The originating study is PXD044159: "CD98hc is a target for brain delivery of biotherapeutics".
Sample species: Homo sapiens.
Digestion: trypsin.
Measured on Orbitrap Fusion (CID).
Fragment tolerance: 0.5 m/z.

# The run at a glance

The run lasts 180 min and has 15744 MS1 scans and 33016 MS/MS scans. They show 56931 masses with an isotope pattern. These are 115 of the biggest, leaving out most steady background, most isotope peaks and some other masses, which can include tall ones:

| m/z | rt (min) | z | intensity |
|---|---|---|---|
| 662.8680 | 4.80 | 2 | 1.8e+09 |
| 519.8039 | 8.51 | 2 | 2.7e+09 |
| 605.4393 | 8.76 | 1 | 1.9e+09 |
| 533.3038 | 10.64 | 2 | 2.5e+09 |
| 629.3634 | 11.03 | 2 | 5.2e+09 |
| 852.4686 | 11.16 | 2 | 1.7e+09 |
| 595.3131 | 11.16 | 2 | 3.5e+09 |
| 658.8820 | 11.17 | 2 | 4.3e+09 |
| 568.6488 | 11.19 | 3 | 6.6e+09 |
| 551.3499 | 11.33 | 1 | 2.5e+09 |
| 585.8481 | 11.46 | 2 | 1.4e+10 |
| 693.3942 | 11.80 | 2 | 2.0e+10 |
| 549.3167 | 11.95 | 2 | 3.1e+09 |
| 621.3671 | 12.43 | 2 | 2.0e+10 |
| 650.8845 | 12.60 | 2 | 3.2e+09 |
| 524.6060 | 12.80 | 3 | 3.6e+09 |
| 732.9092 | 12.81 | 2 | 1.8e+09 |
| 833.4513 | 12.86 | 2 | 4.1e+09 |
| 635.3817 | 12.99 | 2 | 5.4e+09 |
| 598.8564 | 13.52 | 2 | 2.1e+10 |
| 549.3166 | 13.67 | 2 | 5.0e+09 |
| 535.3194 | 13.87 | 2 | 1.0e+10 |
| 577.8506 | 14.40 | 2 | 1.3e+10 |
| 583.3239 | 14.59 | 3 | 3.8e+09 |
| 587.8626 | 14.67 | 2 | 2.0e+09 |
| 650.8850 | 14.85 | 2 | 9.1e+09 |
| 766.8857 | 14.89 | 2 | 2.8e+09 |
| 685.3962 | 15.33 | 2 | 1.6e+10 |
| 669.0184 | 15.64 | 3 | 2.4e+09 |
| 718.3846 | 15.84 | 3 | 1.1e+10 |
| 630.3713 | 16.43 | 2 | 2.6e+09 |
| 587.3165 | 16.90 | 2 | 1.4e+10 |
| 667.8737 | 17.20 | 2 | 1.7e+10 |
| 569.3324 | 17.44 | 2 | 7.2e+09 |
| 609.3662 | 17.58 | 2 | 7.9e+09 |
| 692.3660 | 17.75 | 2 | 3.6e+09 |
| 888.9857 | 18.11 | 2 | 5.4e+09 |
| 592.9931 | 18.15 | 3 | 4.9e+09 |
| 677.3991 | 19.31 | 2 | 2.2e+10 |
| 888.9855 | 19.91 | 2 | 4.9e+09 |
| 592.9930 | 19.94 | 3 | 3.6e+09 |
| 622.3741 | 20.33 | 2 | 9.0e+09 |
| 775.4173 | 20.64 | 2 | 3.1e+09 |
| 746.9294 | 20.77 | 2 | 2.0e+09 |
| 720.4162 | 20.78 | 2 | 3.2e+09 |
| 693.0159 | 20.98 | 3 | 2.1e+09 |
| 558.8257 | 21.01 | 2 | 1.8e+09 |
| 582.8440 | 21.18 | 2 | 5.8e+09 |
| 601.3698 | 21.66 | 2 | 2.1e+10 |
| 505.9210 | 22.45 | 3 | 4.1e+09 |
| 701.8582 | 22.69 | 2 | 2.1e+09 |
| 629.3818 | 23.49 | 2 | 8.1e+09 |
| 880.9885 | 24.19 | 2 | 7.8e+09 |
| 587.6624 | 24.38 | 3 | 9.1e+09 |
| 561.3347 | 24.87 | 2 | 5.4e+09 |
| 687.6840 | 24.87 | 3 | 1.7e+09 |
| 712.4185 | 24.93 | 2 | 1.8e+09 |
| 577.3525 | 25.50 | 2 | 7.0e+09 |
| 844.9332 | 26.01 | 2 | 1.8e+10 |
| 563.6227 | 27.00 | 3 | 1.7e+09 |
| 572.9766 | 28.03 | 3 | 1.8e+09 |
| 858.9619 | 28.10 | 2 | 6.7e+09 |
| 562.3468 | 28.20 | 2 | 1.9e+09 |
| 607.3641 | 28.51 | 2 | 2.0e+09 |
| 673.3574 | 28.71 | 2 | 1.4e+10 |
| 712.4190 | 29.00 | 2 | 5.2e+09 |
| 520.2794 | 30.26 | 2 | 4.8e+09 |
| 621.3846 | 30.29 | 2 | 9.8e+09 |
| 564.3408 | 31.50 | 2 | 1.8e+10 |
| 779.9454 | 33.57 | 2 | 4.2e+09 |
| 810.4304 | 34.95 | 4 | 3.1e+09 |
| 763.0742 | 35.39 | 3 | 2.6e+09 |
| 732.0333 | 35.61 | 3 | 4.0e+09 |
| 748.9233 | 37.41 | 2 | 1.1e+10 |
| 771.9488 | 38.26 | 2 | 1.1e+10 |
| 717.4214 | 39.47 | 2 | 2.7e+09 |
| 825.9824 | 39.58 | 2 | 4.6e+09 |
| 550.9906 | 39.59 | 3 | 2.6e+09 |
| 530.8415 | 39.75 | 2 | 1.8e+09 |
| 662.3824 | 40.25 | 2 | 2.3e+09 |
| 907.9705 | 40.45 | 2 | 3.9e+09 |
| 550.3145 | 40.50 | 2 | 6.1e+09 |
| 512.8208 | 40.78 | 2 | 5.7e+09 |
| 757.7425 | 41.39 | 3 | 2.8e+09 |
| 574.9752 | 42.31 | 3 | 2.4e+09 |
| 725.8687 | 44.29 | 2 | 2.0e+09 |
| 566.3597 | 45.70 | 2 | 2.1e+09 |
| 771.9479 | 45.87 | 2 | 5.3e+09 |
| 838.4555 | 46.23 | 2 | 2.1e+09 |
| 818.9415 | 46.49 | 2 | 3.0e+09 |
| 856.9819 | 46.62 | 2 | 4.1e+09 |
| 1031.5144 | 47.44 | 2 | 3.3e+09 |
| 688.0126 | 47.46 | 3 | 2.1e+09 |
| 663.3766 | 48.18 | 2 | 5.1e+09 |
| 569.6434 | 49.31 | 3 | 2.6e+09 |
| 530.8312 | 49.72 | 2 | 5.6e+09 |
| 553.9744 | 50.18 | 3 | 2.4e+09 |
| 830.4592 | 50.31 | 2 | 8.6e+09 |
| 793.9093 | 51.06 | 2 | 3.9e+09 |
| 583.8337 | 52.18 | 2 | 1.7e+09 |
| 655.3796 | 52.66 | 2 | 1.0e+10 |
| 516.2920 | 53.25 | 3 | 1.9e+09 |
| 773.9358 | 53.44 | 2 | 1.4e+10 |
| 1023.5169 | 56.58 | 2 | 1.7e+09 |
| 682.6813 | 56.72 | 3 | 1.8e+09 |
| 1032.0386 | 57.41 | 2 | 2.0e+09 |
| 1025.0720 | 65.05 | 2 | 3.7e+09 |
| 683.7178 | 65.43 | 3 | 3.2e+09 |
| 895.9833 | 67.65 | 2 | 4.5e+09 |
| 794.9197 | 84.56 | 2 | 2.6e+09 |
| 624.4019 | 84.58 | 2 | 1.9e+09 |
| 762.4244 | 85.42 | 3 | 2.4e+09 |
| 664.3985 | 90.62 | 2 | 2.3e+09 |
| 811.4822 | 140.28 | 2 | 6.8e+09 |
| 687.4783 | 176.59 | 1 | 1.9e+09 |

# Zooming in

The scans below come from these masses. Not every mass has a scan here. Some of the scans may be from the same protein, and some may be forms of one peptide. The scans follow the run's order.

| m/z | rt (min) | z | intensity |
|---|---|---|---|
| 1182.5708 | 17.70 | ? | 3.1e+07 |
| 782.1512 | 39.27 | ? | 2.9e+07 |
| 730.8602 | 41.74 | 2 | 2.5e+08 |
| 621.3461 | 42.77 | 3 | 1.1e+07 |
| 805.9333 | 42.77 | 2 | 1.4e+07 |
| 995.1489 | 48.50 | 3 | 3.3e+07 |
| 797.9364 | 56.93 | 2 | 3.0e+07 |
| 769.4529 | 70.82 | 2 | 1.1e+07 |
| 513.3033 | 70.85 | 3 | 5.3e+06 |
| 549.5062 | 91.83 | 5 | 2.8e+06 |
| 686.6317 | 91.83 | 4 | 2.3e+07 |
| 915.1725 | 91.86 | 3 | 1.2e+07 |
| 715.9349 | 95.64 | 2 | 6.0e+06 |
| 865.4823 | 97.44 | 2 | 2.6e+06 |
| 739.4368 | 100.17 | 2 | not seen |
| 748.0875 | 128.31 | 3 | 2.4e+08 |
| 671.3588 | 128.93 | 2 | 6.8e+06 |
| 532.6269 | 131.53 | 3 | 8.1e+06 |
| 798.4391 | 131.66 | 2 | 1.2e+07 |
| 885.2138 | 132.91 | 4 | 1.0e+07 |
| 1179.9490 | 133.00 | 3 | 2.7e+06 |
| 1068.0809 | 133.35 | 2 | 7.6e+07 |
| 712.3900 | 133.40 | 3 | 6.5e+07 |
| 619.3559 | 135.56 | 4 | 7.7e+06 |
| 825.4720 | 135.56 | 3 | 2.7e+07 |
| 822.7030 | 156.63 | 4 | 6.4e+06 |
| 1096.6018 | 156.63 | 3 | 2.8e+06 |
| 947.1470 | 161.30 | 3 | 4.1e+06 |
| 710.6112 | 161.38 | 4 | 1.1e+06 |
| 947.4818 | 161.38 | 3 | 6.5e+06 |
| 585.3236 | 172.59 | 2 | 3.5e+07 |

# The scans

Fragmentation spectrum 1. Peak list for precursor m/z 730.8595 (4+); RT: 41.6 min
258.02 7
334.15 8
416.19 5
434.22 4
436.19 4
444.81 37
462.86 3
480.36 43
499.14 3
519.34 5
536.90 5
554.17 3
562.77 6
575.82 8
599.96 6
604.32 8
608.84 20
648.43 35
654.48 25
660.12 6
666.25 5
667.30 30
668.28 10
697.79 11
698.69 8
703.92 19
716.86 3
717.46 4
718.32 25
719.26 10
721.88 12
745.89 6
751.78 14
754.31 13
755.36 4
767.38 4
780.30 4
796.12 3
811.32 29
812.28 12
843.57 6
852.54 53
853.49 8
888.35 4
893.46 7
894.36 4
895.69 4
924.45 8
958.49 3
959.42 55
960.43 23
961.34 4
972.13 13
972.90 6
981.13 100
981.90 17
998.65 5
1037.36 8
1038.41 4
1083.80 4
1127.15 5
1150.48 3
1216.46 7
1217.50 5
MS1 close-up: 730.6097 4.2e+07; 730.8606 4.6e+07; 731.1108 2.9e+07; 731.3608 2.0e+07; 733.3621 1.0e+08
Fragment annotation: no ion series assigned
Proposed sequence: unknown

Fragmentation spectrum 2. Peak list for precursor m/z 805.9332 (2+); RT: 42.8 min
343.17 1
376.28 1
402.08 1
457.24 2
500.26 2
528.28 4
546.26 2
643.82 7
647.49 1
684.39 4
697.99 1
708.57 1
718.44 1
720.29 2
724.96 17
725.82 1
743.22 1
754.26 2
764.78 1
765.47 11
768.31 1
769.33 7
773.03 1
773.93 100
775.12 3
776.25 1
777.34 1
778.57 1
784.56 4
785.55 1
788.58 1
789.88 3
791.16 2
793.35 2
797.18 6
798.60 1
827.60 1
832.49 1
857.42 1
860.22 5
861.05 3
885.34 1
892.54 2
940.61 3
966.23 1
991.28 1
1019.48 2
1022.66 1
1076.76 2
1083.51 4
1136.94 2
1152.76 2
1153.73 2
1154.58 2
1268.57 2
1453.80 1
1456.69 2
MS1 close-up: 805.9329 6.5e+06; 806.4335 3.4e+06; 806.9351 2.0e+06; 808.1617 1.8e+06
Fragment annotation: {"y1": 376.28, "b2": 457.24, "b3": 528.28, "b5": 754.26, "y7": 1083.51}
Proposed sequence: [TMT6plex]-LNAPENGYM[Oxidation]K[TMT6plex], probability 0.90
Source protein: Sushi repeat-containing protein SRPX (SRPX, P78539)

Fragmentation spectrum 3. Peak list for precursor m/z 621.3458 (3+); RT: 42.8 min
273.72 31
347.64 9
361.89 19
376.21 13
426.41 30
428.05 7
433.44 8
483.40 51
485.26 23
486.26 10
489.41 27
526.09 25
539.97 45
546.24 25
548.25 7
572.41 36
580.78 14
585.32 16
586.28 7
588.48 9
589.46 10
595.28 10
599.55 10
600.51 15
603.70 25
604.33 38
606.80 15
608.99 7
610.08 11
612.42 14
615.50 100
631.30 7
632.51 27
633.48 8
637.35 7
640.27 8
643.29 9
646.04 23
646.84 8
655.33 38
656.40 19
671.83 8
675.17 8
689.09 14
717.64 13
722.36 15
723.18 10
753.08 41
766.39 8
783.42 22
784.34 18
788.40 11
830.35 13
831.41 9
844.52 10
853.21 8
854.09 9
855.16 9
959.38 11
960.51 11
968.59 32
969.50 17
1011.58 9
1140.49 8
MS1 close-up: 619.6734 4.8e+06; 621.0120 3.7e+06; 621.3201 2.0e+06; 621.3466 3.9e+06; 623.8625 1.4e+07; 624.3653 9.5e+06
Fragment annotation: {"b4^2": 361.89, "b6^2": 483.40, "y5": 485.26, "y5+i": 486.26, "b7^2": 539.97, "b3": 585.32, "b3+i": 586.28, "b8-H2O^2": 595.28, "b8^2": 604.33, "p-H2O^3": 615.50, "y7-H2O": 637.35, "y7": 655.33, "y7+i": 656.40, "b4": 722.36, "y14^2": 753.08, "b12^2": 766.39, "b14^2": 844.52, "y10": 1011.58, "y11": 1140.49}
Proposed sequence: [TMT6plex]-QNLHENLQ[Deamidated]GLGPGVR, probability 0.40; alternatively [TMT6plex]-QNLHENLQGLGPGVR at M+1, probability 0.25; alternatively [TMT6plex]-QNLHEN[Deamidated]LQGLGPGVR, probability 0.20
Source protein: Paladin (PALD1, Q9ULE6)

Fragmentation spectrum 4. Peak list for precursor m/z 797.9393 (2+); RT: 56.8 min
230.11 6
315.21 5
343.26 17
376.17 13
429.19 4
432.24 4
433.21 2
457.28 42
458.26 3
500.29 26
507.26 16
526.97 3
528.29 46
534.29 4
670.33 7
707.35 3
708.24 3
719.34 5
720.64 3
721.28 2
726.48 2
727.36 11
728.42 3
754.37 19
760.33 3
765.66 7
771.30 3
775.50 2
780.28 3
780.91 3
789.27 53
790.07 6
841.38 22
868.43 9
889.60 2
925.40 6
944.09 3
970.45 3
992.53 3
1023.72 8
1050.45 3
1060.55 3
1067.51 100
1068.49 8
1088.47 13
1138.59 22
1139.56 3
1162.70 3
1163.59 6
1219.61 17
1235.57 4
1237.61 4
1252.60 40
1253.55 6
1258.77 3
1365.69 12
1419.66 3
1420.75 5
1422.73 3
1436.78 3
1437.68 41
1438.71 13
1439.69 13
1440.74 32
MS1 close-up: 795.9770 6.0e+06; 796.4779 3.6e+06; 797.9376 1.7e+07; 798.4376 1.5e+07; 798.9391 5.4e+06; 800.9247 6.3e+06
Relative to scan 2, this peptide measures about 15.99 Da lighter. The peaks in common include scan 2's b2, b3, b5 and y1. Moved by the same mass: scan 2's y7 to 1067.51.
Fragment annotation: {"a1": 315.21, "b1": 343.26, "y1": 376.17, "a2": 429.19, "b2": 457.28, "b2+i": 458.26, "a3": 500.29, "y2": 507.26, "b3": 528.29, "y7^2": 534.29, "y3": 670.33, "a5": 726.48, "y4": 727.36, "y4+i": 728.42, "b5": 754.37, "p-H2O^2": 789.27, "y5": 841.38, "b6": 868.43, "b7": 925.40, "y6": 970.45, "y7-NH3": 1050.45, "a8": 1060.55, "y7": 1067.51, "y7+i": 1068.49, "b8": 1088.47, "y8": 1138.59, "y8+i": 1139.56, "b9": 1219.61, "y9-NH3": 1235.57, "y9": 1252.60, "y9+i": 1253.55}
Proposed sequence: [TMT6plex]-LNAPENGYMK[TMT6plex], probability 0.99
Source protein: Sushi repeat-containing protein SRPX (SRPX, P78539)

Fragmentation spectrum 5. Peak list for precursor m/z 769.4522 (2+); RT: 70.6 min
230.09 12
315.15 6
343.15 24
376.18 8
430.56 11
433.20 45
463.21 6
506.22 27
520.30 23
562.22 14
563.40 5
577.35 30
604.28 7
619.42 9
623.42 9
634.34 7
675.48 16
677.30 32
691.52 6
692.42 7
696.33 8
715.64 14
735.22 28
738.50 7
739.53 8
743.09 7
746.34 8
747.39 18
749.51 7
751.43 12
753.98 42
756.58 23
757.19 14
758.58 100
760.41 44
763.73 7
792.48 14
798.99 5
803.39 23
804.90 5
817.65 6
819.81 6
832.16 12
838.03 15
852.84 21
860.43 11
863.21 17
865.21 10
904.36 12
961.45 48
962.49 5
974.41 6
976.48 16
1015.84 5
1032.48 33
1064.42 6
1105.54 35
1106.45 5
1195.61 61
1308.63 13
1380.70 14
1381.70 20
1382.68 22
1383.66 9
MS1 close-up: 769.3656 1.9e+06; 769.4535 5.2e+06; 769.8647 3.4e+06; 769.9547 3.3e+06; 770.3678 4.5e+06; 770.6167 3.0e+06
Fragment annotation: {"a1": 315.15, "b1": 343.15, "y1": 376.18, "y2": 433.20, "b2": 506.22, "y3": 562.22, "y3+i": 563.40, "b3": 577.35, "b4": 634.34, "y4": 675.48, "b5": 735.22, "y5": 746.34, "p-H2O^2": 760.41, "b6": 792.48, "y6": 803.39, "y7": 904.36, "y8": 961.45, "y8+i": 962.49, "b8": 976.48, "y9": 1032.48, "b9": 1105.54, "b9+i": 1106.45, "y10": 1195.61}
Proposed sequence: [TMT6plex]-IYAGTGALEGK[TMT6plex], probability 0.99
Source protein: Synaptojanin-1 (SYNJ1, O43426)

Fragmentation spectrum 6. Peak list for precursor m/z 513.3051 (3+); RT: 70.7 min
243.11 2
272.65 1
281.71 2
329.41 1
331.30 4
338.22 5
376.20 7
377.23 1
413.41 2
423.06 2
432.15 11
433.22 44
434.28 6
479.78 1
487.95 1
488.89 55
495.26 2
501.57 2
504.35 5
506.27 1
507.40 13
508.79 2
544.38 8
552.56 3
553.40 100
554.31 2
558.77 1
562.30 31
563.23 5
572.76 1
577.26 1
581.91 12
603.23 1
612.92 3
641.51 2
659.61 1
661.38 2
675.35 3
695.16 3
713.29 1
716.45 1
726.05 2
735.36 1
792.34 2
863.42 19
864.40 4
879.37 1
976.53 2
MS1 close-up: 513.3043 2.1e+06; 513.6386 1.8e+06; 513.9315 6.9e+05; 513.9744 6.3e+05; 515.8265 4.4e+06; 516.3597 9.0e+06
The same neutral mass as scan 5, at another charge and at about the same time. Recurring here: that scan's b5, b6, b8, y1, y2, y3 and y4.
Fragment annotation: {"y4^2": 338.22, "y1": 376.20, "y1+i": 377.23, "b7^2": 432.15, "y2": 433.22, "y2+i": 434.28, "b8^2": 488.89, "p-H2O^3": 507.40, "b9-H2O^2": 544.38, "b9^2": 553.40, "y3": 562.30, "y3+i": 563.23, "b10^2": 581.91, "y4": 675.35, "b5": 735.36, "b6": 792.34, "b7": 863.42, "b7+i": 864.40, "b8": 976.53}
Proposed sequence: [TMT6plex]-IYAGTGALEGK[TMT6plex], probability 0.99
Source protein: Synaptojanin-1 (SYNJ1, O43426)

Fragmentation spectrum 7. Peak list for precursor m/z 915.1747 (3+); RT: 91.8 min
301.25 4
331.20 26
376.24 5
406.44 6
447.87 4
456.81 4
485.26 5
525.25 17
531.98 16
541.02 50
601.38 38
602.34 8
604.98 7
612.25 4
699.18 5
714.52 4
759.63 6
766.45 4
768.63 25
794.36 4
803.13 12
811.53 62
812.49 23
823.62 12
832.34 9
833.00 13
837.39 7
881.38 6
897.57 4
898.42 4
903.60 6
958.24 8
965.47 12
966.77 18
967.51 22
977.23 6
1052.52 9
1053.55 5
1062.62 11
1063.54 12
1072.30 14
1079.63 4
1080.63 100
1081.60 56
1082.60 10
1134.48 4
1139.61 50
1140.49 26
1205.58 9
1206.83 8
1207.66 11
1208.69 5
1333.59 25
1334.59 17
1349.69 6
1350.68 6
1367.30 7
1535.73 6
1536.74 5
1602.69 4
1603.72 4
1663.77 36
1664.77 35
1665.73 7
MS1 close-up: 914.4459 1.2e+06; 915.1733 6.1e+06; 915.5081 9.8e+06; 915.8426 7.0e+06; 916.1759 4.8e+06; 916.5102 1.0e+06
Fragment annotation: {"y3^2": 301.25, "b1": 331.20, "y1": 376.24, "y5^2": 406.44, "y6^2": 456.81, "b3": 485.26, "y8^2": 541.02, "y3": 601.38, "y3+i": 602.34, "y9^2": 604.98, "y4": 714.52, "b6": 766.45, "b14^2": 768.63, "y13^2": 803.13, "y5": 811.53, "y5+i": 812.49, "b15-H2O^2": 823.62, "b15^2": 832.34, "b7": 837.39, "b18-H2O^2": 958.24, "b8": 965.47, "b9": 1052.52, "b9+i": 1053.55, "y8-H2O": 1062.62, "b20^2": 1072.30, "y8": 1080.63, "b10": 1139.61, "b10+i": 1140.49, "b12": 1349.69, "b12+i": 1350.68, "b14": 1535.73, "b14+i": 1536.74, "b15": 1663.77, "b15+i": 1664.77}
Proposed sequence: [TMT6plex]-TPGPPSAQSSPIDAQPATPLPQK[TMT6plex], probability 0.99
Source protein: Synaptojanin-1 (SYNJ1, O43426)

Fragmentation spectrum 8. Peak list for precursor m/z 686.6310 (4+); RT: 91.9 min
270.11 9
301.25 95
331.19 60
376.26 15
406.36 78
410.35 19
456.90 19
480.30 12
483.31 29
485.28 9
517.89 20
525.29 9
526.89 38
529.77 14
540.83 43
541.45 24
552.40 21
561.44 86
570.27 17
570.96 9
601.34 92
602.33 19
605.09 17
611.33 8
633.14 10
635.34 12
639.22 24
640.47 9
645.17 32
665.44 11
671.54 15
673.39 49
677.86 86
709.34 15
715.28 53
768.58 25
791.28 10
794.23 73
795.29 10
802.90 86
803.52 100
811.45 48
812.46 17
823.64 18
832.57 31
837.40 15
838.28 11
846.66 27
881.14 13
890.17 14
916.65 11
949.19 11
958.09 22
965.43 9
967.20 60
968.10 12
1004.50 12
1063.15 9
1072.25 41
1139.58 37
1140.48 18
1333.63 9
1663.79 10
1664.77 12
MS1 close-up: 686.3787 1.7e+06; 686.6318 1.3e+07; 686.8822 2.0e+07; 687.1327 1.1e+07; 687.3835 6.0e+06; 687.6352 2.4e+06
Same neutral mass as scan 7, at another charge and at about the same time. The peaks in common include that scan's y3, y3^2, y5, y5^2, y6^2, y8^2, y9^2 and y13^2.
Fragment annotation: {"y3^2": 301.25, "b1": 331.19, "y1": 376.26, "y5^2": 406.36, "b2-H2O or b7-H2O^2": 410.35, "y6^2": 456.90, "b3": 485.28, "b9^2": 526.89, "y8^2": 540.83, "y3": 601.34, "y3+i": 602.33, "y9^2": 605.09, "y10^2": 640.47, "b14^2": 768.58, "y13^2": 802.90, "y5": 811.45, "y5+i": 812.46, "b15-H2O^2": 823.64, "b15^2": 832.57, "b7": 837.40, "y14^2": 846.66, "b16^2 or y15-H2O^2": 881.14, "y15^2": 890.17, "b17^2": 916.65, "b18-H2O^2": 958.09, "b8": 965.43, "b18^2": 967.20, "b20-H2O^2": 1063.15, "b20^2": 1072.25, "b10": 1139.58, "b10+i": 1140.48, "b15": 1663.79, "b15+i": 1664.77}
Proposed sequence: [TMT6plex]-TPGPPSAQSSPIDAQPATPLPQK[TMT6plex], probability 0.99
Source protein: Synaptojanin-1 (SYNJ1, O43426)

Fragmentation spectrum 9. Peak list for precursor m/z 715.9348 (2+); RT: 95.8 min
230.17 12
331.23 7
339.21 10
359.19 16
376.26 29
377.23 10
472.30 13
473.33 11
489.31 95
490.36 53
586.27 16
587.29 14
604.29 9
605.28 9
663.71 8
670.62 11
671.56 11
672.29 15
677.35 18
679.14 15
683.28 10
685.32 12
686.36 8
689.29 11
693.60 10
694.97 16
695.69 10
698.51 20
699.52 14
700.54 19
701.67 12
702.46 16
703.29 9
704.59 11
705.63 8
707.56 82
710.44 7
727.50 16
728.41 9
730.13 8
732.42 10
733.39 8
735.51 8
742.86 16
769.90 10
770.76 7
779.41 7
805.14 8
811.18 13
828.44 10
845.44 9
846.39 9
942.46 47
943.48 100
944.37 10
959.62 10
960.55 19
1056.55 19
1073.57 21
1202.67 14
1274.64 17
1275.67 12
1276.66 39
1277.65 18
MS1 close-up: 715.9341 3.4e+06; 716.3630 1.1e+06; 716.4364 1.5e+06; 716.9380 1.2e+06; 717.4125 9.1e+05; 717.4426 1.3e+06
Fragment annotation: {"a1": 331.23, "b1": 359.19, "y1": 376.26, "y1+i": 377.23, "b2": 472.30, "y2": 489.31, "b3": 586.27, "y3": 604.29, "y4": 732.42, "y5-NH3": 828.44, "y5": 845.44, "b6": 942.46, "y6": 959.62}
Proposed sequence: [TMT6plex]-EINLQDIK[TMT6plex], probability 0.99
Source protein: Exocyst complex component 4 (EXOC4, Q96A65)

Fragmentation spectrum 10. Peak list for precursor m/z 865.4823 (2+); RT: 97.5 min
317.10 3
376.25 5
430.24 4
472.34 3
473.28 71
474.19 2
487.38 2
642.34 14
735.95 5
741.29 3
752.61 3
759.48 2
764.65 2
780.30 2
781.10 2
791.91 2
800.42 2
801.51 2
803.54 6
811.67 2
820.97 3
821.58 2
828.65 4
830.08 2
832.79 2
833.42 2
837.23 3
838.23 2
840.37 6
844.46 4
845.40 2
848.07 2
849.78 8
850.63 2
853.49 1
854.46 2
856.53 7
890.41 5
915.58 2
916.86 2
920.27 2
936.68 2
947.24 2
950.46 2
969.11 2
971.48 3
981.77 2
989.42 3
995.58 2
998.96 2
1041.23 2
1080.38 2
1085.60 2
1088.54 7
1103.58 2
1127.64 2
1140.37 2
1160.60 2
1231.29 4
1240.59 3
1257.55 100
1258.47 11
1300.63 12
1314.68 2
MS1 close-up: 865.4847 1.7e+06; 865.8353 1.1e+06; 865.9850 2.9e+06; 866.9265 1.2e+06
Fragment annotation: {"b1": 317.10, "y1": 376.25, "b2": 430.24, "y2": 473.28, "y2+i": 474.19, "b4": 642.34, "b6": 840.37, "p-H2O^2": 856.53, "y6": 890.41, "y7": 989.42, "y8": 1088.54, "b10-NH3": 1240.59, "b10": 1257.55, "b10+i": 1258.47, "y10": 1300.63}
Proposed sequence: [TMT6plex]-SLPDVVMNGDPK[TMT6plex], probability 0.99
Source protein: Cysteine desulfurase (NFS1, Q9Y697)

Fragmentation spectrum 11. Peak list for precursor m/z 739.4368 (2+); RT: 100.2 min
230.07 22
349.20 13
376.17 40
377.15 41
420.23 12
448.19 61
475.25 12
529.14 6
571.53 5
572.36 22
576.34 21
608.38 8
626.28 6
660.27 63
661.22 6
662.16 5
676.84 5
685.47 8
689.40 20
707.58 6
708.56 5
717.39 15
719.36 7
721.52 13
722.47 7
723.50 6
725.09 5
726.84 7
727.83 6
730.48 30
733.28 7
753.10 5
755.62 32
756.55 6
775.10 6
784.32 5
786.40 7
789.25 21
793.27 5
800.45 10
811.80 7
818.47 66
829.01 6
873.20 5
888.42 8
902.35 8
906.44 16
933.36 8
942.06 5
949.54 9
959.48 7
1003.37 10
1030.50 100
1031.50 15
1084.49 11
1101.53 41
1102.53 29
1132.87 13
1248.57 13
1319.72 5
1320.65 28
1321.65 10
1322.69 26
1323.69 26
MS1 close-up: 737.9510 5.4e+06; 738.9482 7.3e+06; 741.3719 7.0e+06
Fragment annotation: {"a1": 349.20, "y1": 376.17, "b1": 377.15, "a2": 420.23, "b2": 448.19, "y2": 475.25, "y3": 576.34, "b4": 660.27, "b4+i": 661.22, "y4": 689.40, "p-H2O^2": 730.48, "b5": 789.25, "y5-H2O": 800.45, "y5": 818.47, "b6": 902.35, "y6": 933.36, "b7": 1003.37, "y7": 1030.50, "y7+i": 1031.50, "b8-H2O or y8-NH3": 1084.49, "y8": 1101.53, "b8": 1102.53}
Proposed sequence: [TMT6plex]-FAPDELTVK[TMT6plex], probability 0.99
Source protein: Heat shock protein beta-1 (HSPB1, P04792)

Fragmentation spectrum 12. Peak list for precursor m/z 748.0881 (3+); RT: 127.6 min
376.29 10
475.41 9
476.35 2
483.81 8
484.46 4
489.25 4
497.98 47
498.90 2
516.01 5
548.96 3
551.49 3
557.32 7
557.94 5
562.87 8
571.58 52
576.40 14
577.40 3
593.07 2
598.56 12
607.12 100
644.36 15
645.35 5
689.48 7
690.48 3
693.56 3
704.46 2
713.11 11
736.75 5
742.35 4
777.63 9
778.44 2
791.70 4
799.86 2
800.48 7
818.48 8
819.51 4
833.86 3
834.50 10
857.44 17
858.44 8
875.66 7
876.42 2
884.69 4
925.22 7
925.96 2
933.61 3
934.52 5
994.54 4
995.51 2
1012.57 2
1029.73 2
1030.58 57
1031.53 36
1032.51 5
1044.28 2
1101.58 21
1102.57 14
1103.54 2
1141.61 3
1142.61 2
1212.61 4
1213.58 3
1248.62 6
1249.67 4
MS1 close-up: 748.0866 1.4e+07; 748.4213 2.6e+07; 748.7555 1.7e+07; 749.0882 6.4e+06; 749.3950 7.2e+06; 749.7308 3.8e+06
Compared with scan 11, the neutral mass is about 764.38 Da heavier. The peaks in common include scan 11's y1, y2, y3, y4, y5, y6, y7 and y8. Moved by the same mass: that scan's b1 to 1141.61 (b8 here), b2 to 1212.61 (b9 here).
Fragment annotation: {"y1": 376.29, "y2": 475.41, "y2+i": 476.35, "b7^2": 497.98, "y8^2": 551.49, "b8^2": 571.58, "y3": 576.40, "y3+i": 577.40, "b9^2": 607.12, "b4": 644.36, "b4+i": 645.35, "y4": 689.48, "y4+i": 690.48, "y10^2": 693.56, "b11^2": 713.11, "b12^2": 777.63, "y12^2": 799.86, "y5": 818.48, "y5+i": 819.51, "b6 or y13^2": 857.44, "y6": 933.61, "b7": 994.54, "b7+i": 995.51, "y7": 1030.58, "y7+i": 1031.53, "y8": 1101.58, "y8+i": 1102.57, "b8": 1141.61, "b8+i": 1142.61, "b9": 1212.61, "b9+i": 1213.58, "y9": 1248.62, "y9+i": 1249.67}
Proposed sequence: [TMT6plex]-VSLDVNHFAPDELTVK[TMT6plex], probability 0.99
Source protein: Heat shock protein beta-1 (HSPB1, P04792)

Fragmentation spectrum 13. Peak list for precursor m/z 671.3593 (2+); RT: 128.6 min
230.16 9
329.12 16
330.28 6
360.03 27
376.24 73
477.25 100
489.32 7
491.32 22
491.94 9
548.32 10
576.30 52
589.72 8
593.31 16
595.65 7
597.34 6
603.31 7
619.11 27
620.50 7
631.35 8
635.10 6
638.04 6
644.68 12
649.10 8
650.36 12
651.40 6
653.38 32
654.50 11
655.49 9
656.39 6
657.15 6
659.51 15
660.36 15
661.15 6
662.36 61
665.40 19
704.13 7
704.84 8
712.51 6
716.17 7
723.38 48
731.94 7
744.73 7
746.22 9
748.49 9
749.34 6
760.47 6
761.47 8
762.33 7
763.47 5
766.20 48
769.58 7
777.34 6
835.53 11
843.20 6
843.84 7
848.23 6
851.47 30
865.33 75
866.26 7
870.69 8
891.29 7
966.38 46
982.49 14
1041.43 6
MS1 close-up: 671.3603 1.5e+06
Fragment annotation: {"b3": 360.03, "y1": 376.24, "y2": 477.25, "y6^2": 491.94, "y7^2": 548.32, "y3": 576.30, "b5": 619.11, "p-H2O^2": 662.36, "y4": 723.38, "b6": 766.20, "b7-NH3": 848.23, "y5": 851.47, "b7": 865.33, "b7+i": 866.26, "b8": 966.38, "y6": 982.49}
Proposed sequence: DMLMQFVTK[TMT6plex], probability 0.99
Source protein: Dynamin-1 (DNM1, Q05193)

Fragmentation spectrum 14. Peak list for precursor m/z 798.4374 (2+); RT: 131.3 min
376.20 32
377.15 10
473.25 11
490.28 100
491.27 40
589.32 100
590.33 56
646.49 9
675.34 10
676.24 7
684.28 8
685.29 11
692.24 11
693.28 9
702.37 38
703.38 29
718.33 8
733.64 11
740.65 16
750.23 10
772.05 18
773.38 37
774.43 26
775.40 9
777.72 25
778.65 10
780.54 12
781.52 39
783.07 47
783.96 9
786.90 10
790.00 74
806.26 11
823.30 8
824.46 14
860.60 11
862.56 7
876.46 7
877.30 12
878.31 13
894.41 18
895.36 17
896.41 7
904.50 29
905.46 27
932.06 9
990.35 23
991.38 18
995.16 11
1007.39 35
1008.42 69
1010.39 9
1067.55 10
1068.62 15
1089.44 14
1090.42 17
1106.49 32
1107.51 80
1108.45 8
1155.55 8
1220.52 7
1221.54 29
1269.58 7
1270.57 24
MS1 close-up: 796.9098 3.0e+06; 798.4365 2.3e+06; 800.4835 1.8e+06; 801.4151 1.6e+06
Fragment annotation: {"y1": 376.20, "y1+i": 377.15, "y2-NH3": 473.25, "y2": 490.28, "y2+i": 491.27, "y3": 589.32, "y4-NH3 or y10^2": 685.29, "b6": 692.24, "y4": 702.37, "y5": 773.38, "b7-NH3": 806.26, "b7": 823.30, "b8-H2O": 876.46, "b8-NH3": 877.30, "b8": 894.41, "y6": 904.50, "b9-NH3": 990.35, "b9-NH3+i": 991.38, "b9": 1007.39, "y7": 1067.55, "b10-NH3": 1089.44, "b10": 1106.49, "b11": 1220.52, "y9": 1269.58}
Proposed sequence: NLVDSYMAIVNK[TMT6plex], probability 0.99
Source protein: Dynamin-1 (DNM1, Q05193) (or a close relative)

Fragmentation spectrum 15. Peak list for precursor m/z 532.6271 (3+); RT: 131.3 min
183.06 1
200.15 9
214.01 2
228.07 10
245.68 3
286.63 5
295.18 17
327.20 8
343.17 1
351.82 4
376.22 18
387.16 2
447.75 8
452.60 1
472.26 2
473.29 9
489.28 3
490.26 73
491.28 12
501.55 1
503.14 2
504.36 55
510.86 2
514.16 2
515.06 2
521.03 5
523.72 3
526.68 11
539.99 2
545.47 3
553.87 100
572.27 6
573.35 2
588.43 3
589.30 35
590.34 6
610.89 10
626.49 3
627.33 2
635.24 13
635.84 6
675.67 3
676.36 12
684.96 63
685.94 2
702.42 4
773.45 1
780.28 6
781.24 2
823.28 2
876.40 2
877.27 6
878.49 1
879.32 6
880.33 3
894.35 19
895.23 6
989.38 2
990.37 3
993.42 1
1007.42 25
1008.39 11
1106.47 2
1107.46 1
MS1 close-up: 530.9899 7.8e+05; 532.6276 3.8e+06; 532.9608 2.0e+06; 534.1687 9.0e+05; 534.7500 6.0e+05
The same neutral mass as scan 14, in a different charge state and at about the same time. Recurring here: that scan's b7, b8, b9, b10, y1, y2, y3 and y4.
Fragment annotation: {"a2": 200.15, "b2": 228.07, "y2^2": 245.68, "y3^2": 295.18, "b3": 327.20, "y4^2": 351.82, "y1": 376.22, "b8^2": 447.75, "y2-H2O": 472.26, "y2-NH3": 473.29, "y2": 490.26, "y2+i": 491.28, "b9^2": 504.36, "p-H2O^3": 526.68, "b10^2": 553.87, "y3-NH3": 572.27, "y3-NH3+i": 573.35, "y3": 589.30, "y3+i": 590.34, "b11^2": 610.89, "y9^2": 635.24, "y10-NH3^2 or y10-H2O^2": 676.36, "y10^2": 684.96, "y4": 702.42, "b7": 823.28, "b8": 894.35, "b8+i": 895.23, "b9-NH3": 990.37, "b9": 1007.42, "b9+i": 1008.39, "b10": 1106.47, "b10+i": 1107.46}
Proposed sequence: NLVDSYMAIVNK[TMT6plex], probability 0.99
Source protein: Dynamin-1 (DNM1, Q05193) (or a close relative)

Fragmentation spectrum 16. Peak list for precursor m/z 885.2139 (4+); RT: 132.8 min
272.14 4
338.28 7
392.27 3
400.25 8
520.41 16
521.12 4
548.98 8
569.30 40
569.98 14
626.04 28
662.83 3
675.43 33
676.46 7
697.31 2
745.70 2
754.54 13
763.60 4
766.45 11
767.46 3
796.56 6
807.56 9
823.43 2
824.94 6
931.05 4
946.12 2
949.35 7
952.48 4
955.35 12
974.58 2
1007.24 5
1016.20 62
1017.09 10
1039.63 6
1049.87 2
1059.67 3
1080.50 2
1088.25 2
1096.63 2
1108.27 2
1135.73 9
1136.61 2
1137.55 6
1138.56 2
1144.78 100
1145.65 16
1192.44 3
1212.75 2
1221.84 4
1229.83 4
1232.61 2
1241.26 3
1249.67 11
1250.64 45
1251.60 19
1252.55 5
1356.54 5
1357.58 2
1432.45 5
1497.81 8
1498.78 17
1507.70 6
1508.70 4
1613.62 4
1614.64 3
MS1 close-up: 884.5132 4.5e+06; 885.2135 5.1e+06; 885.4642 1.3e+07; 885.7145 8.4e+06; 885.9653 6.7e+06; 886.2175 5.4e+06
Fragment annotation: {"b2": 400.25, "y8^2": 520.41, "y9^2": 548.98, "b10^2": 569.30, "b11^2": 626.04, "y11^2": 662.83, "y5-H2O or b14^2": 754.54, "b6": 766.45, "b6+i": 767.46, "y14^2": 796.56, "b7": 823.43, "y15^2": 824.94, "y17^2": 931.05, "b8": 952.48, "y19^2": 1016.20, "y8": 1039.63, "y20^2": 1059.67, "b9": 1080.50, "y21^2": 1088.25, "y9": 1096.63, "y22-H2O^2": 1135.73, "b10": 1137.55, "b10+i": 1138.56, "y22^2": 1144.78, "b24-H2O^2": 1212.75, "y24^2": 1229.83, "b11-H2O": 1232.61, "b25-H2O^2": 1241.26, "b11": 1250.64, "b11+i": 1251.60, "b14": 1507.70, "b14+i": 1508.70}
Proposed sequence: [TMT6plex]-GIP[Oxidation]GPVGEQGLP[Oxidation]GSP[Oxidation]GPDGPP[Oxidation]GPMGPP[Oxidation]GLP[Oxidation]GLK[TMT6plex], probability 0.65
Source protein: Collagen alpha-1(V) chain (COL5A1, P20908), if the peptide is right

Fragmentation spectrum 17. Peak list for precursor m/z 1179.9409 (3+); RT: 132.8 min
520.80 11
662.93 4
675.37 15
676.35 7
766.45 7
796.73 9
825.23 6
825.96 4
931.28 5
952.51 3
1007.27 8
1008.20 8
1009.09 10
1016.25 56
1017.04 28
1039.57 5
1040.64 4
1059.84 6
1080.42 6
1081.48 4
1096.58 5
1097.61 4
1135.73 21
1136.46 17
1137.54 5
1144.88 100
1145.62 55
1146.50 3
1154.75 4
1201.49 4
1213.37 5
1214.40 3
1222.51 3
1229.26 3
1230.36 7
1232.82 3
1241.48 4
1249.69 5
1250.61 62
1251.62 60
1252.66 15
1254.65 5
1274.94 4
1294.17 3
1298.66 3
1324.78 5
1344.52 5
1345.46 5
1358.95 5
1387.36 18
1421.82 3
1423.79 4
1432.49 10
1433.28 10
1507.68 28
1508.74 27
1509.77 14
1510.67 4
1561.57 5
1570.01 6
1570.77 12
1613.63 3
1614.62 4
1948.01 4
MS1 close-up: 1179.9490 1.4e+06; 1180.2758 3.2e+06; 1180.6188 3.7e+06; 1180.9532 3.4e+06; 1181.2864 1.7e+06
Fragment annotation: {"y8^2": 520.80, "y11^2": 662.93, "b6": 766.45, "y14^2": 796.73, "b8": 952.51, "y19-H2O^2 or y19-NH3^2": 1007.27, "y19^2": 1016.25, "y8": 1039.57, "y8+i": 1040.64, "b9": 1080.42, "b9+i": 1081.48, "y9": 1096.58, "y22-H2O^2": 1135.73, "y22^2": 1144.88, "b11": 1250.61, "b11+i": 1251.62, "b26^2": 1298.66, "y11": 1324.78, "b14": 1507.68, "b14+i": 1508.74, "y31^2": 1570.01}
Proposed sequence: [TMT6plex]-GIP[Oxidation]GPVGEQGLP[Oxidation]GSP[Oxidation]GPDGPP[Oxidation]GPMGPP[Oxidation]GLP[Oxidation]GLK[TMT6plex], probability 0.30
Source protein: Collagen alpha-1(V) chain (COL5A1, P20908), if the peptide is right

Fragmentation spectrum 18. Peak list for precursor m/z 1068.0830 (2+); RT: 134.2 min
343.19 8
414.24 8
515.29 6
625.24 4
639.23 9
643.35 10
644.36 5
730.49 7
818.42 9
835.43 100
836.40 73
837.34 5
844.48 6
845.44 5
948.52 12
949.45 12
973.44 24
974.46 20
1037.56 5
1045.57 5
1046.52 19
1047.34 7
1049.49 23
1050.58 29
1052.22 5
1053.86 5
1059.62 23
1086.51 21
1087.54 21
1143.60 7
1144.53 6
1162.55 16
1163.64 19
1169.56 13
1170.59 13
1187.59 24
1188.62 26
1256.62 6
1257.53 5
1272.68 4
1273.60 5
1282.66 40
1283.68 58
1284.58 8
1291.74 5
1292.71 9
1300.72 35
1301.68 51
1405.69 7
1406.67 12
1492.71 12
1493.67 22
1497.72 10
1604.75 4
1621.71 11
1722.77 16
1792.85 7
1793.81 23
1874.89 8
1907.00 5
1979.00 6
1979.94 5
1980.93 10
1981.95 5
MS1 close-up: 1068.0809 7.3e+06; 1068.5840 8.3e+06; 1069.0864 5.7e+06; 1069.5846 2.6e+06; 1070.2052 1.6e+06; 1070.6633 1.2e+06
Fragment annotation: {"b1": 343.19, "b2": 414.24, "b3": 515.29, "b4-H2O": 625.24, "y5": 639.23, "b4": 643.35, "b4+i": 644.36, "b5": 730.49, "y7-NH3": 818.42, "y7": 835.43, "b6": 844.48, "y8": 948.52, "b7": 973.44, "y9": 1049.49, "b8": 1086.51, "y10": 1162.55, "b9-H2O": 1169.56, "b9-NH3": 1170.59, "b9": 1187.59, "a10": 1272.68, "y11-H2O": 1273.60, "b10-H2O": 1282.66, "b10-NH3": 1283.68, "b10-NH3+i": 1284.58, "y11": 1291.74, "b10": 1300.72, "y12": 1405.69, "y13": 1492.71, "y16": 1792.85}
Proposed sequence: [TMT6plex]-LATQSNEITIPVTFESR, probability 0.99
Source protein: Heat shock protein beta-1 (HSPB1, P04792)

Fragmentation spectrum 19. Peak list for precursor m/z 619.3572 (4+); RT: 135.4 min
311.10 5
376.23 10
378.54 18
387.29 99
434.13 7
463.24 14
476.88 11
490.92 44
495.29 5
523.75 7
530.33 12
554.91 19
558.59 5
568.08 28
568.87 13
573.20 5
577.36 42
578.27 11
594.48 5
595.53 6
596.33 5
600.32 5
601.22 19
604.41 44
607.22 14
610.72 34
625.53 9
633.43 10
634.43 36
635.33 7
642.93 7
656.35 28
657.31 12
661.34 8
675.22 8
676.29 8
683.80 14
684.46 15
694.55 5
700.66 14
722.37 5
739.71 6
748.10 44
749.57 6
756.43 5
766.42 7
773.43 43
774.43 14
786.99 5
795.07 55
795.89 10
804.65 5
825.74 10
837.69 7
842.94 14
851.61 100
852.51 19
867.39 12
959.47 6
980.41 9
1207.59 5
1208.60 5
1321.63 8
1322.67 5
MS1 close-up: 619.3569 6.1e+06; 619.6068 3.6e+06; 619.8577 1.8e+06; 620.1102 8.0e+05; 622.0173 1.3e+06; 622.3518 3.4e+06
Fragment annotation: {"y1": 376.23, "y5^2": 387.29, "y2": 463.24, "b7^2": 490.92, "b8^2": 554.91, "y3": 577.36, "y3+i": 578.27, "b9-H2O^2": 595.53, "b9^2": 604.41, "y10-H2O^2": 625.53, "y10^2": 634.43, "b4": 656.35, "b4+i": 657.31, "b10^2": 661.34, "y4": 676.29, "y11^2": 683.80, "y12^2": 748.10, "y5-NH3": 756.43, "b12^2": 766.42, "y5": 773.43, "y5+i": 774.43, "b13^2": 795.07, "y13^2": 804.65, "b14^2": 851.61, "b6": 867.39, "b7": 980.41, "b9": 1207.59, "b9+i": 1208.60, "b10": 1321.63, "b10+i": 1322.67}
Proposed sequence: [TMT6plex]-APEEPNIQVNPLGIPVNSK[TMT6plex], probability 0.99
Source protein: Cell surface glycoprotein MUC18 (MCAM, P43121)

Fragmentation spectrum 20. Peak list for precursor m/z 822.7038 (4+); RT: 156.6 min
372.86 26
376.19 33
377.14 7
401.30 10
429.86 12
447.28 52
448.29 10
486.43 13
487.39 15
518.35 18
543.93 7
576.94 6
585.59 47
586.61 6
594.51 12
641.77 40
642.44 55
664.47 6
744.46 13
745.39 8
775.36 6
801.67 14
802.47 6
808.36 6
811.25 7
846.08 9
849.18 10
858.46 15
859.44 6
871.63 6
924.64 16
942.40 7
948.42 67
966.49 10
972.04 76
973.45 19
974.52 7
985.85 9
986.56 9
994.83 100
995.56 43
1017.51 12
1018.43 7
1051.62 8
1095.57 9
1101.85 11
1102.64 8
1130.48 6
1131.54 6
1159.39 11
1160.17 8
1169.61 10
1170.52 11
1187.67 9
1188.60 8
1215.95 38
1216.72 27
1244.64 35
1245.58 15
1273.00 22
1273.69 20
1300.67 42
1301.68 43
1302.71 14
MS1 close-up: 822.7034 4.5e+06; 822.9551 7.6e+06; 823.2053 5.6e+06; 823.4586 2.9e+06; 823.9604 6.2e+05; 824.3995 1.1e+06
Fragment annotation: {"y5^2": 372.86, "y1": 376.19, "y1+i": 377.14, "y6^2": 401.30, "y7^2": 429.86, "y2": 447.28, "y2+i": 448.29, "y8^2": 486.43, "a3 or b7^2": 487.39, "y3": 518.35, "b9^2": 594.51, "y11^2": 664.47, "y5": 744.46, "y5+i": 745.39, "y14^2": 846.08, "y7": 858.46, "y7+i": 859.44, "b16-H2O^2": 972.04, "b7": 973.45, "b7+i": 974.52, "y17^2": 994.83, "y19^2": 1101.85, "b19^2": 1159.39, "b9-H2O": 1169.61, "b9-NH3": 1170.52, "b9": 1187.67, "b9+i": 1188.60, "b20^2": 1215.95, "b21^2": 1244.64, "b22^2": 1273.00, "b10": 1300.67}
Proposed sequence: [TMT6plex]-LATQSNEITIPVTFESRAQ[Deamidated]LGGPEAAK[TMT6plex], probability 0.45; alternatively [TMT6plex]-LATQSNEITIPVTFESR[Deamidated]AQLGGPEAAK[TMT6plex], probability 0.45
Source protein: Heat shock protein beta-1 (HSPB1, P04792)

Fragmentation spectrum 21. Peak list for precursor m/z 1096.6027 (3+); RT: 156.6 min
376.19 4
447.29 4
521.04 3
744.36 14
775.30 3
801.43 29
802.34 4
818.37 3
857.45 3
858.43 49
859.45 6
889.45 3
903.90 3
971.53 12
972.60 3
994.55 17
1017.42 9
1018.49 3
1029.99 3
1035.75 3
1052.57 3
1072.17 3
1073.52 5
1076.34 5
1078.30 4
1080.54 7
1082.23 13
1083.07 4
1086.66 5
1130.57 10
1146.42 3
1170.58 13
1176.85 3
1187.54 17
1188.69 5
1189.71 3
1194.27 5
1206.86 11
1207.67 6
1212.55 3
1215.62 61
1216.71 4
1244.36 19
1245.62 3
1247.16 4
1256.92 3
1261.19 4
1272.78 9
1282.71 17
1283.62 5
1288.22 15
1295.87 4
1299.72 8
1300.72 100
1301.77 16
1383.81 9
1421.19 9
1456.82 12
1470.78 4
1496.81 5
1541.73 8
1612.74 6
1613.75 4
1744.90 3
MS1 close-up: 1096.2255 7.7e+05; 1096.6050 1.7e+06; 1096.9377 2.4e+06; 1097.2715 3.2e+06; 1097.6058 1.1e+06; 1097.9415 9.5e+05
Fragment annotation: {"y1": 376.19, "y2": 447.29, "y5": 744.36, "y6": 801.43, "y6+i": 802.34, "y7": 858.43, "y7+i": 859.45, "y8": 971.53, "y8+i": 972.60, "y17^2": 994.55, "y10": 1170.58, "b9": 1187.54, "b9+i": 1188.69, "b20-H2O^2": 1206.86, "b20^2": 1215.62, "b21^2": 1244.36, "b22^2": 1272.78, "b10-H2O": 1282.71, "b10": 1300.72, "b10+i": 1301.77, "b25^2": 1421.19, "b26^2": 1456.82, "b12": 1496.81, "b14": 1744.90}
Proposed sequence: [TMT6plex]-LATQSNEITIPVTFESR[Deamidated]AQLGGPEAAK[TMT6plex], probability 0.35
Source protein: Heat shock protein beta-1 (HSPB1, P04792), if the peptide is right

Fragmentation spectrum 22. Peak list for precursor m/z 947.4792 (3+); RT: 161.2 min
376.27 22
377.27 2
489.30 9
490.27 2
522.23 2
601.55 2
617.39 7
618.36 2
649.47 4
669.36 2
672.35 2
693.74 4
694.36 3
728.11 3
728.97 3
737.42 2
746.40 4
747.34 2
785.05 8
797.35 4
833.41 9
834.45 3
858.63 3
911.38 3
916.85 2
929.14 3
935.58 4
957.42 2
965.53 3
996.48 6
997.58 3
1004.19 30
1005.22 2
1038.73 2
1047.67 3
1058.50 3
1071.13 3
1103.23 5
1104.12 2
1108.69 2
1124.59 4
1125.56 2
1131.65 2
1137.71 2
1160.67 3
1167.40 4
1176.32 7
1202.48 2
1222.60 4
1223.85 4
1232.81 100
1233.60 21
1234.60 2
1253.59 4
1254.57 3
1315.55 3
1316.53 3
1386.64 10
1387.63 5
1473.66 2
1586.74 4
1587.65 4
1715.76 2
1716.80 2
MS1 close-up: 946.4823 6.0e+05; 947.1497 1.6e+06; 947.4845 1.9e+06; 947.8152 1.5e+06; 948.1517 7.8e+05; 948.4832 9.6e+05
Fragment annotation: {"y1": 376.27, "y1+i": 377.27, "y2": 489.30, "y2+i": 490.27, "b2": 522.23, "y3": 617.39, "y3+i": 618.36, "b3": 669.36, "b11^2": 693.74, "y4": 746.40, "y4+i": 747.34, "b13-H2O^2": 785.05, "b5": 797.35, "y5": 833.41, "y5+i": 834.45, "b6": 957.42, "y6": 996.48, "y6+i": 997.58, "b16^2": 1004.19, "b17^2": 1047.67, "b7": 1058.50, "y7": 1124.59, "y7+i": 1125.56, "b9": 1202.48, "b20^2": 1232.81, "y8": 1253.59, "y8+i": 1254.57, "b10": 1315.55, "b10+i": 1316.53, "b11": 1386.64, "b11+i": 1387.63, "b12": 1473.66, "b13": 1586.74, "b13+i": 1587.65, "b14": 1715.76, "b14+i": 1716.80}
Proposed sequence: [TMT6plex]-YEFGAC[Carbamidomethyl]TGSLASLEQYSEQLK[TMT6plex] at M+1, probability 0.90
Source protein: D-glutamate cyclase, mitochondrial (DGLUCY, Q7Z3D6)

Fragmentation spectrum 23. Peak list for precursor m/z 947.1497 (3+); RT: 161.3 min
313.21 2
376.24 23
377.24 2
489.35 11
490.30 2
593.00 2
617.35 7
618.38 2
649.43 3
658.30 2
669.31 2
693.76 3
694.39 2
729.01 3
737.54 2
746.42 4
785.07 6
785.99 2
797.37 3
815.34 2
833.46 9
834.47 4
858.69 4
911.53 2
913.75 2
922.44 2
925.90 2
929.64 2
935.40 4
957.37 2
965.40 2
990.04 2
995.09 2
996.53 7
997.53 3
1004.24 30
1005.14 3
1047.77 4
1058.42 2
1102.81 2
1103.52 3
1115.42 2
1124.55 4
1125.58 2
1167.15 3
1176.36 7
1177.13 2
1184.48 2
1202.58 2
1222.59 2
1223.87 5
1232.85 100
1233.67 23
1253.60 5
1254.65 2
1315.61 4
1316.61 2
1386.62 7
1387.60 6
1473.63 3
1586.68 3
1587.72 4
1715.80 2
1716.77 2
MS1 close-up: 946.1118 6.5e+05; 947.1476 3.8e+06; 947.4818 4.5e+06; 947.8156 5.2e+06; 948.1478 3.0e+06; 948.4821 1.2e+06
Fragment annotation: {"y1": 376.24, "y1+i": 377.24, "y2": 489.35, "y2+i": 490.30, "y3": 617.35, "y3+i": 618.38, "b10-H2O^2": 649.43, "b3": 669.31, "b11^2": 693.76, "y4": 746.42, "b5": 797.37, "y5": 833.46, "y5+i": 834.47, "b15^2": 922.44, "b6": 957.37, "b16-H2O^2": 995.09, "y6": 996.53, "y6+i": 997.53, "b16^2": 1004.24, "b7": 1058.42, "y7": 1124.55, "y7+i": 1125.58, "b19-H2O^2": 1167.15, "b20^2": 1232.85, "y8": 1253.60, "y8+i": 1254.65, "b10": 1315.61, "b10+i": 1316.61, "b11": 1386.62, "b11+i": 1387.60, "b12": 1473.63, "b13": 1586.68, "b13+i": 1587.72, "b14": 1715.80, "b14+i": 1716.77}
Proposed sequence: [TMT6plex]-YEFGAC[Carbamidomethyl]TGSLASLEQYSEQLK[TMT6plex], probability 0.99
Source protein: D-glutamate cyclase, mitochondrial (DGLUCY, Q7Z3D6)

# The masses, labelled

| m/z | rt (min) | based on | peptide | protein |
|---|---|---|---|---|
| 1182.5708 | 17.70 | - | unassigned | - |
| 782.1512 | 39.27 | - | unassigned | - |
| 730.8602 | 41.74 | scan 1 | unassigned | - |
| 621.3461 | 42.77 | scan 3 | [TMT6plex]-QNLHENLQ[Deamidated]GLGPGVR (modification uncertain) | PALD1 |
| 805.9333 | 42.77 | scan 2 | [TMT6plex]-LNAPENGYM[Oxidation]K[TMT6plex] | SRPX |
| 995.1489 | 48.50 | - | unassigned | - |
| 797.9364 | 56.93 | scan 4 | [TMT6plex]-LNAPENGYMK[TMT6plex] | SRPX |
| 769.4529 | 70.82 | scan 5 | [TMT6plex]-IYAGTGALEGK[TMT6plex] | SYNJ1 |
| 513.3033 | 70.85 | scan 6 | [TMT6plex]-IYAGTGALEGK[TMT6plex] | SYNJ1 |
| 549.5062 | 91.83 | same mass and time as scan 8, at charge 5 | [TMT6plex]-TPGPPSAQSSPIDAQPATPLPQK[TMT6plex] | SYNJ1 |
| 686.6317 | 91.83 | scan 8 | [TMT6plex]-TPGPPSAQSSPIDAQPATPLPQK[TMT6plex] | SYNJ1 |
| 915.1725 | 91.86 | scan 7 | [TMT6plex]-TPGPPSAQSSPIDAQPATPLPQK[TMT6plex] | SYNJ1 |
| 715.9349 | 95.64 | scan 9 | [TMT6plex]-EINLQDIK[TMT6plex] | EXOC4 |
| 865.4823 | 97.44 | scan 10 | [TMT6plex]-SLPDVVMNGDPK[TMT6plex] | NFS1 |
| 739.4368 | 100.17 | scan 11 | [TMT6plex]-FAPDELTVK[TMT6plex] | HSPB1 |
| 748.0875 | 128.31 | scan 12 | [TMT6plex]-VSLDVNHFAPDELTVK[TMT6plex] | HSPB1 |
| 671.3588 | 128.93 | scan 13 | DMLMQFVTK[TMT6plex] | DNM1 |
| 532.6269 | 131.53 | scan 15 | NLVDSYMAIVNK[TMT6plex] | DNM1 (or a close relative) |
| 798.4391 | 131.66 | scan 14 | NLVDSYMAIVNK[TMT6plex] | DNM1 (or a close relative) |
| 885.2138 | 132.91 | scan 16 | [TMT6plex]-GIP[Oxidation]GPVGEQGLP[Oxidation]GSP[Oxidation]GPDGPP[Oxidation]GPMGPP[Oxidation]GLP[Oxidation]GLK[TMT6plex] (uncertain) | COL5A1, if the peptide is right |
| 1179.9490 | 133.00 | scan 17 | [TMT6plex]-GIP[Oxidation]GPVGEQGLP[Oxidation]GSP[Oxidation]GPDGPP[Oxidation]GPMGPP[Oxidation]GLP[Oxidation]GLK[TMT6plex] (only a guess) | COL5A1, if the peptide is right |
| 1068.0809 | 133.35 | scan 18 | [TMT6plex]-LATQSNEITIPVTFESR | HSPB1 |
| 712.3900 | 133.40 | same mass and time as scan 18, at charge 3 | [TMT6plex]-LATQSNEITIPVTFESR | HSPB1 |
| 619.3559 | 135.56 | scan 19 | [TMT6plex]-APEEPNIQVNPLGIPVNSK[TMT6plex] | MCAM |
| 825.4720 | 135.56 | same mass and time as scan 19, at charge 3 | [TMT6plex]-APEEPNIQVNPLGIPVNSK[TMT6plex] | MCAM |
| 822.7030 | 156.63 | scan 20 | [TMT6plex]-LATQSNEITIPVTFESRAQ[Deamidated]LGGPEAAK[TMT6plex] (site uncertain) | HSPB1 |
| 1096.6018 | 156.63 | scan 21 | [TMT6plex]-LATQSNEITIPVTFESR[Deamidated]AQLGGPEAAK[TMT6plex] (only a guess) | HSPB1, if the peptide is right |
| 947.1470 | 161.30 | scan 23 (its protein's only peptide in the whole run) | [TMT6plex]-YEFGAC[Carbamidomethyl]TGSLASLEQYSEQLK[TMT6plex] | DGLUCY (rests on one peptide) |
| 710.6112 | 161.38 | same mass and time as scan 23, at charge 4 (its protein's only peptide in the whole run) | [TMT6plex]-YEFGAC[Carbamidomethyl]TGSLASLEQYSEQLK[TMT6plex] | DGLUCY (rests on one peptide) |
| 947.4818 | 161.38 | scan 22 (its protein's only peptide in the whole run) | [TMT6plex]-YEFGAC[Carbamidomethyl]TGSLASLEQYSEQLK[TMT6plex] at M+1 | DGLUCY (rests on one peptide) |
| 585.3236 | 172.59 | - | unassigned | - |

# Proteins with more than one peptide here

- Scans 5, 6, 7 and 8: 2 peptides of Synaptojanin-1 (SYNJ1, O43426). These scans cover residues 439-449 and 1075-1097 of its 1573 residues.
- Scans 11, 12, 18 and 20: 4 peptides of Heat shock protein beta-1 (HSPB1, P04792). These scans cover residues 97-112 and 172-198 of its 205 residues. Scan 21 may belong here too.
- Scans 13, 14 and 15: 2 peptides of Dynamin-1 (DNM1, Q05193). These scans cover residues 158-166 and 664-675 of its 864 residues. 1 of the peptides could also come from a close relative.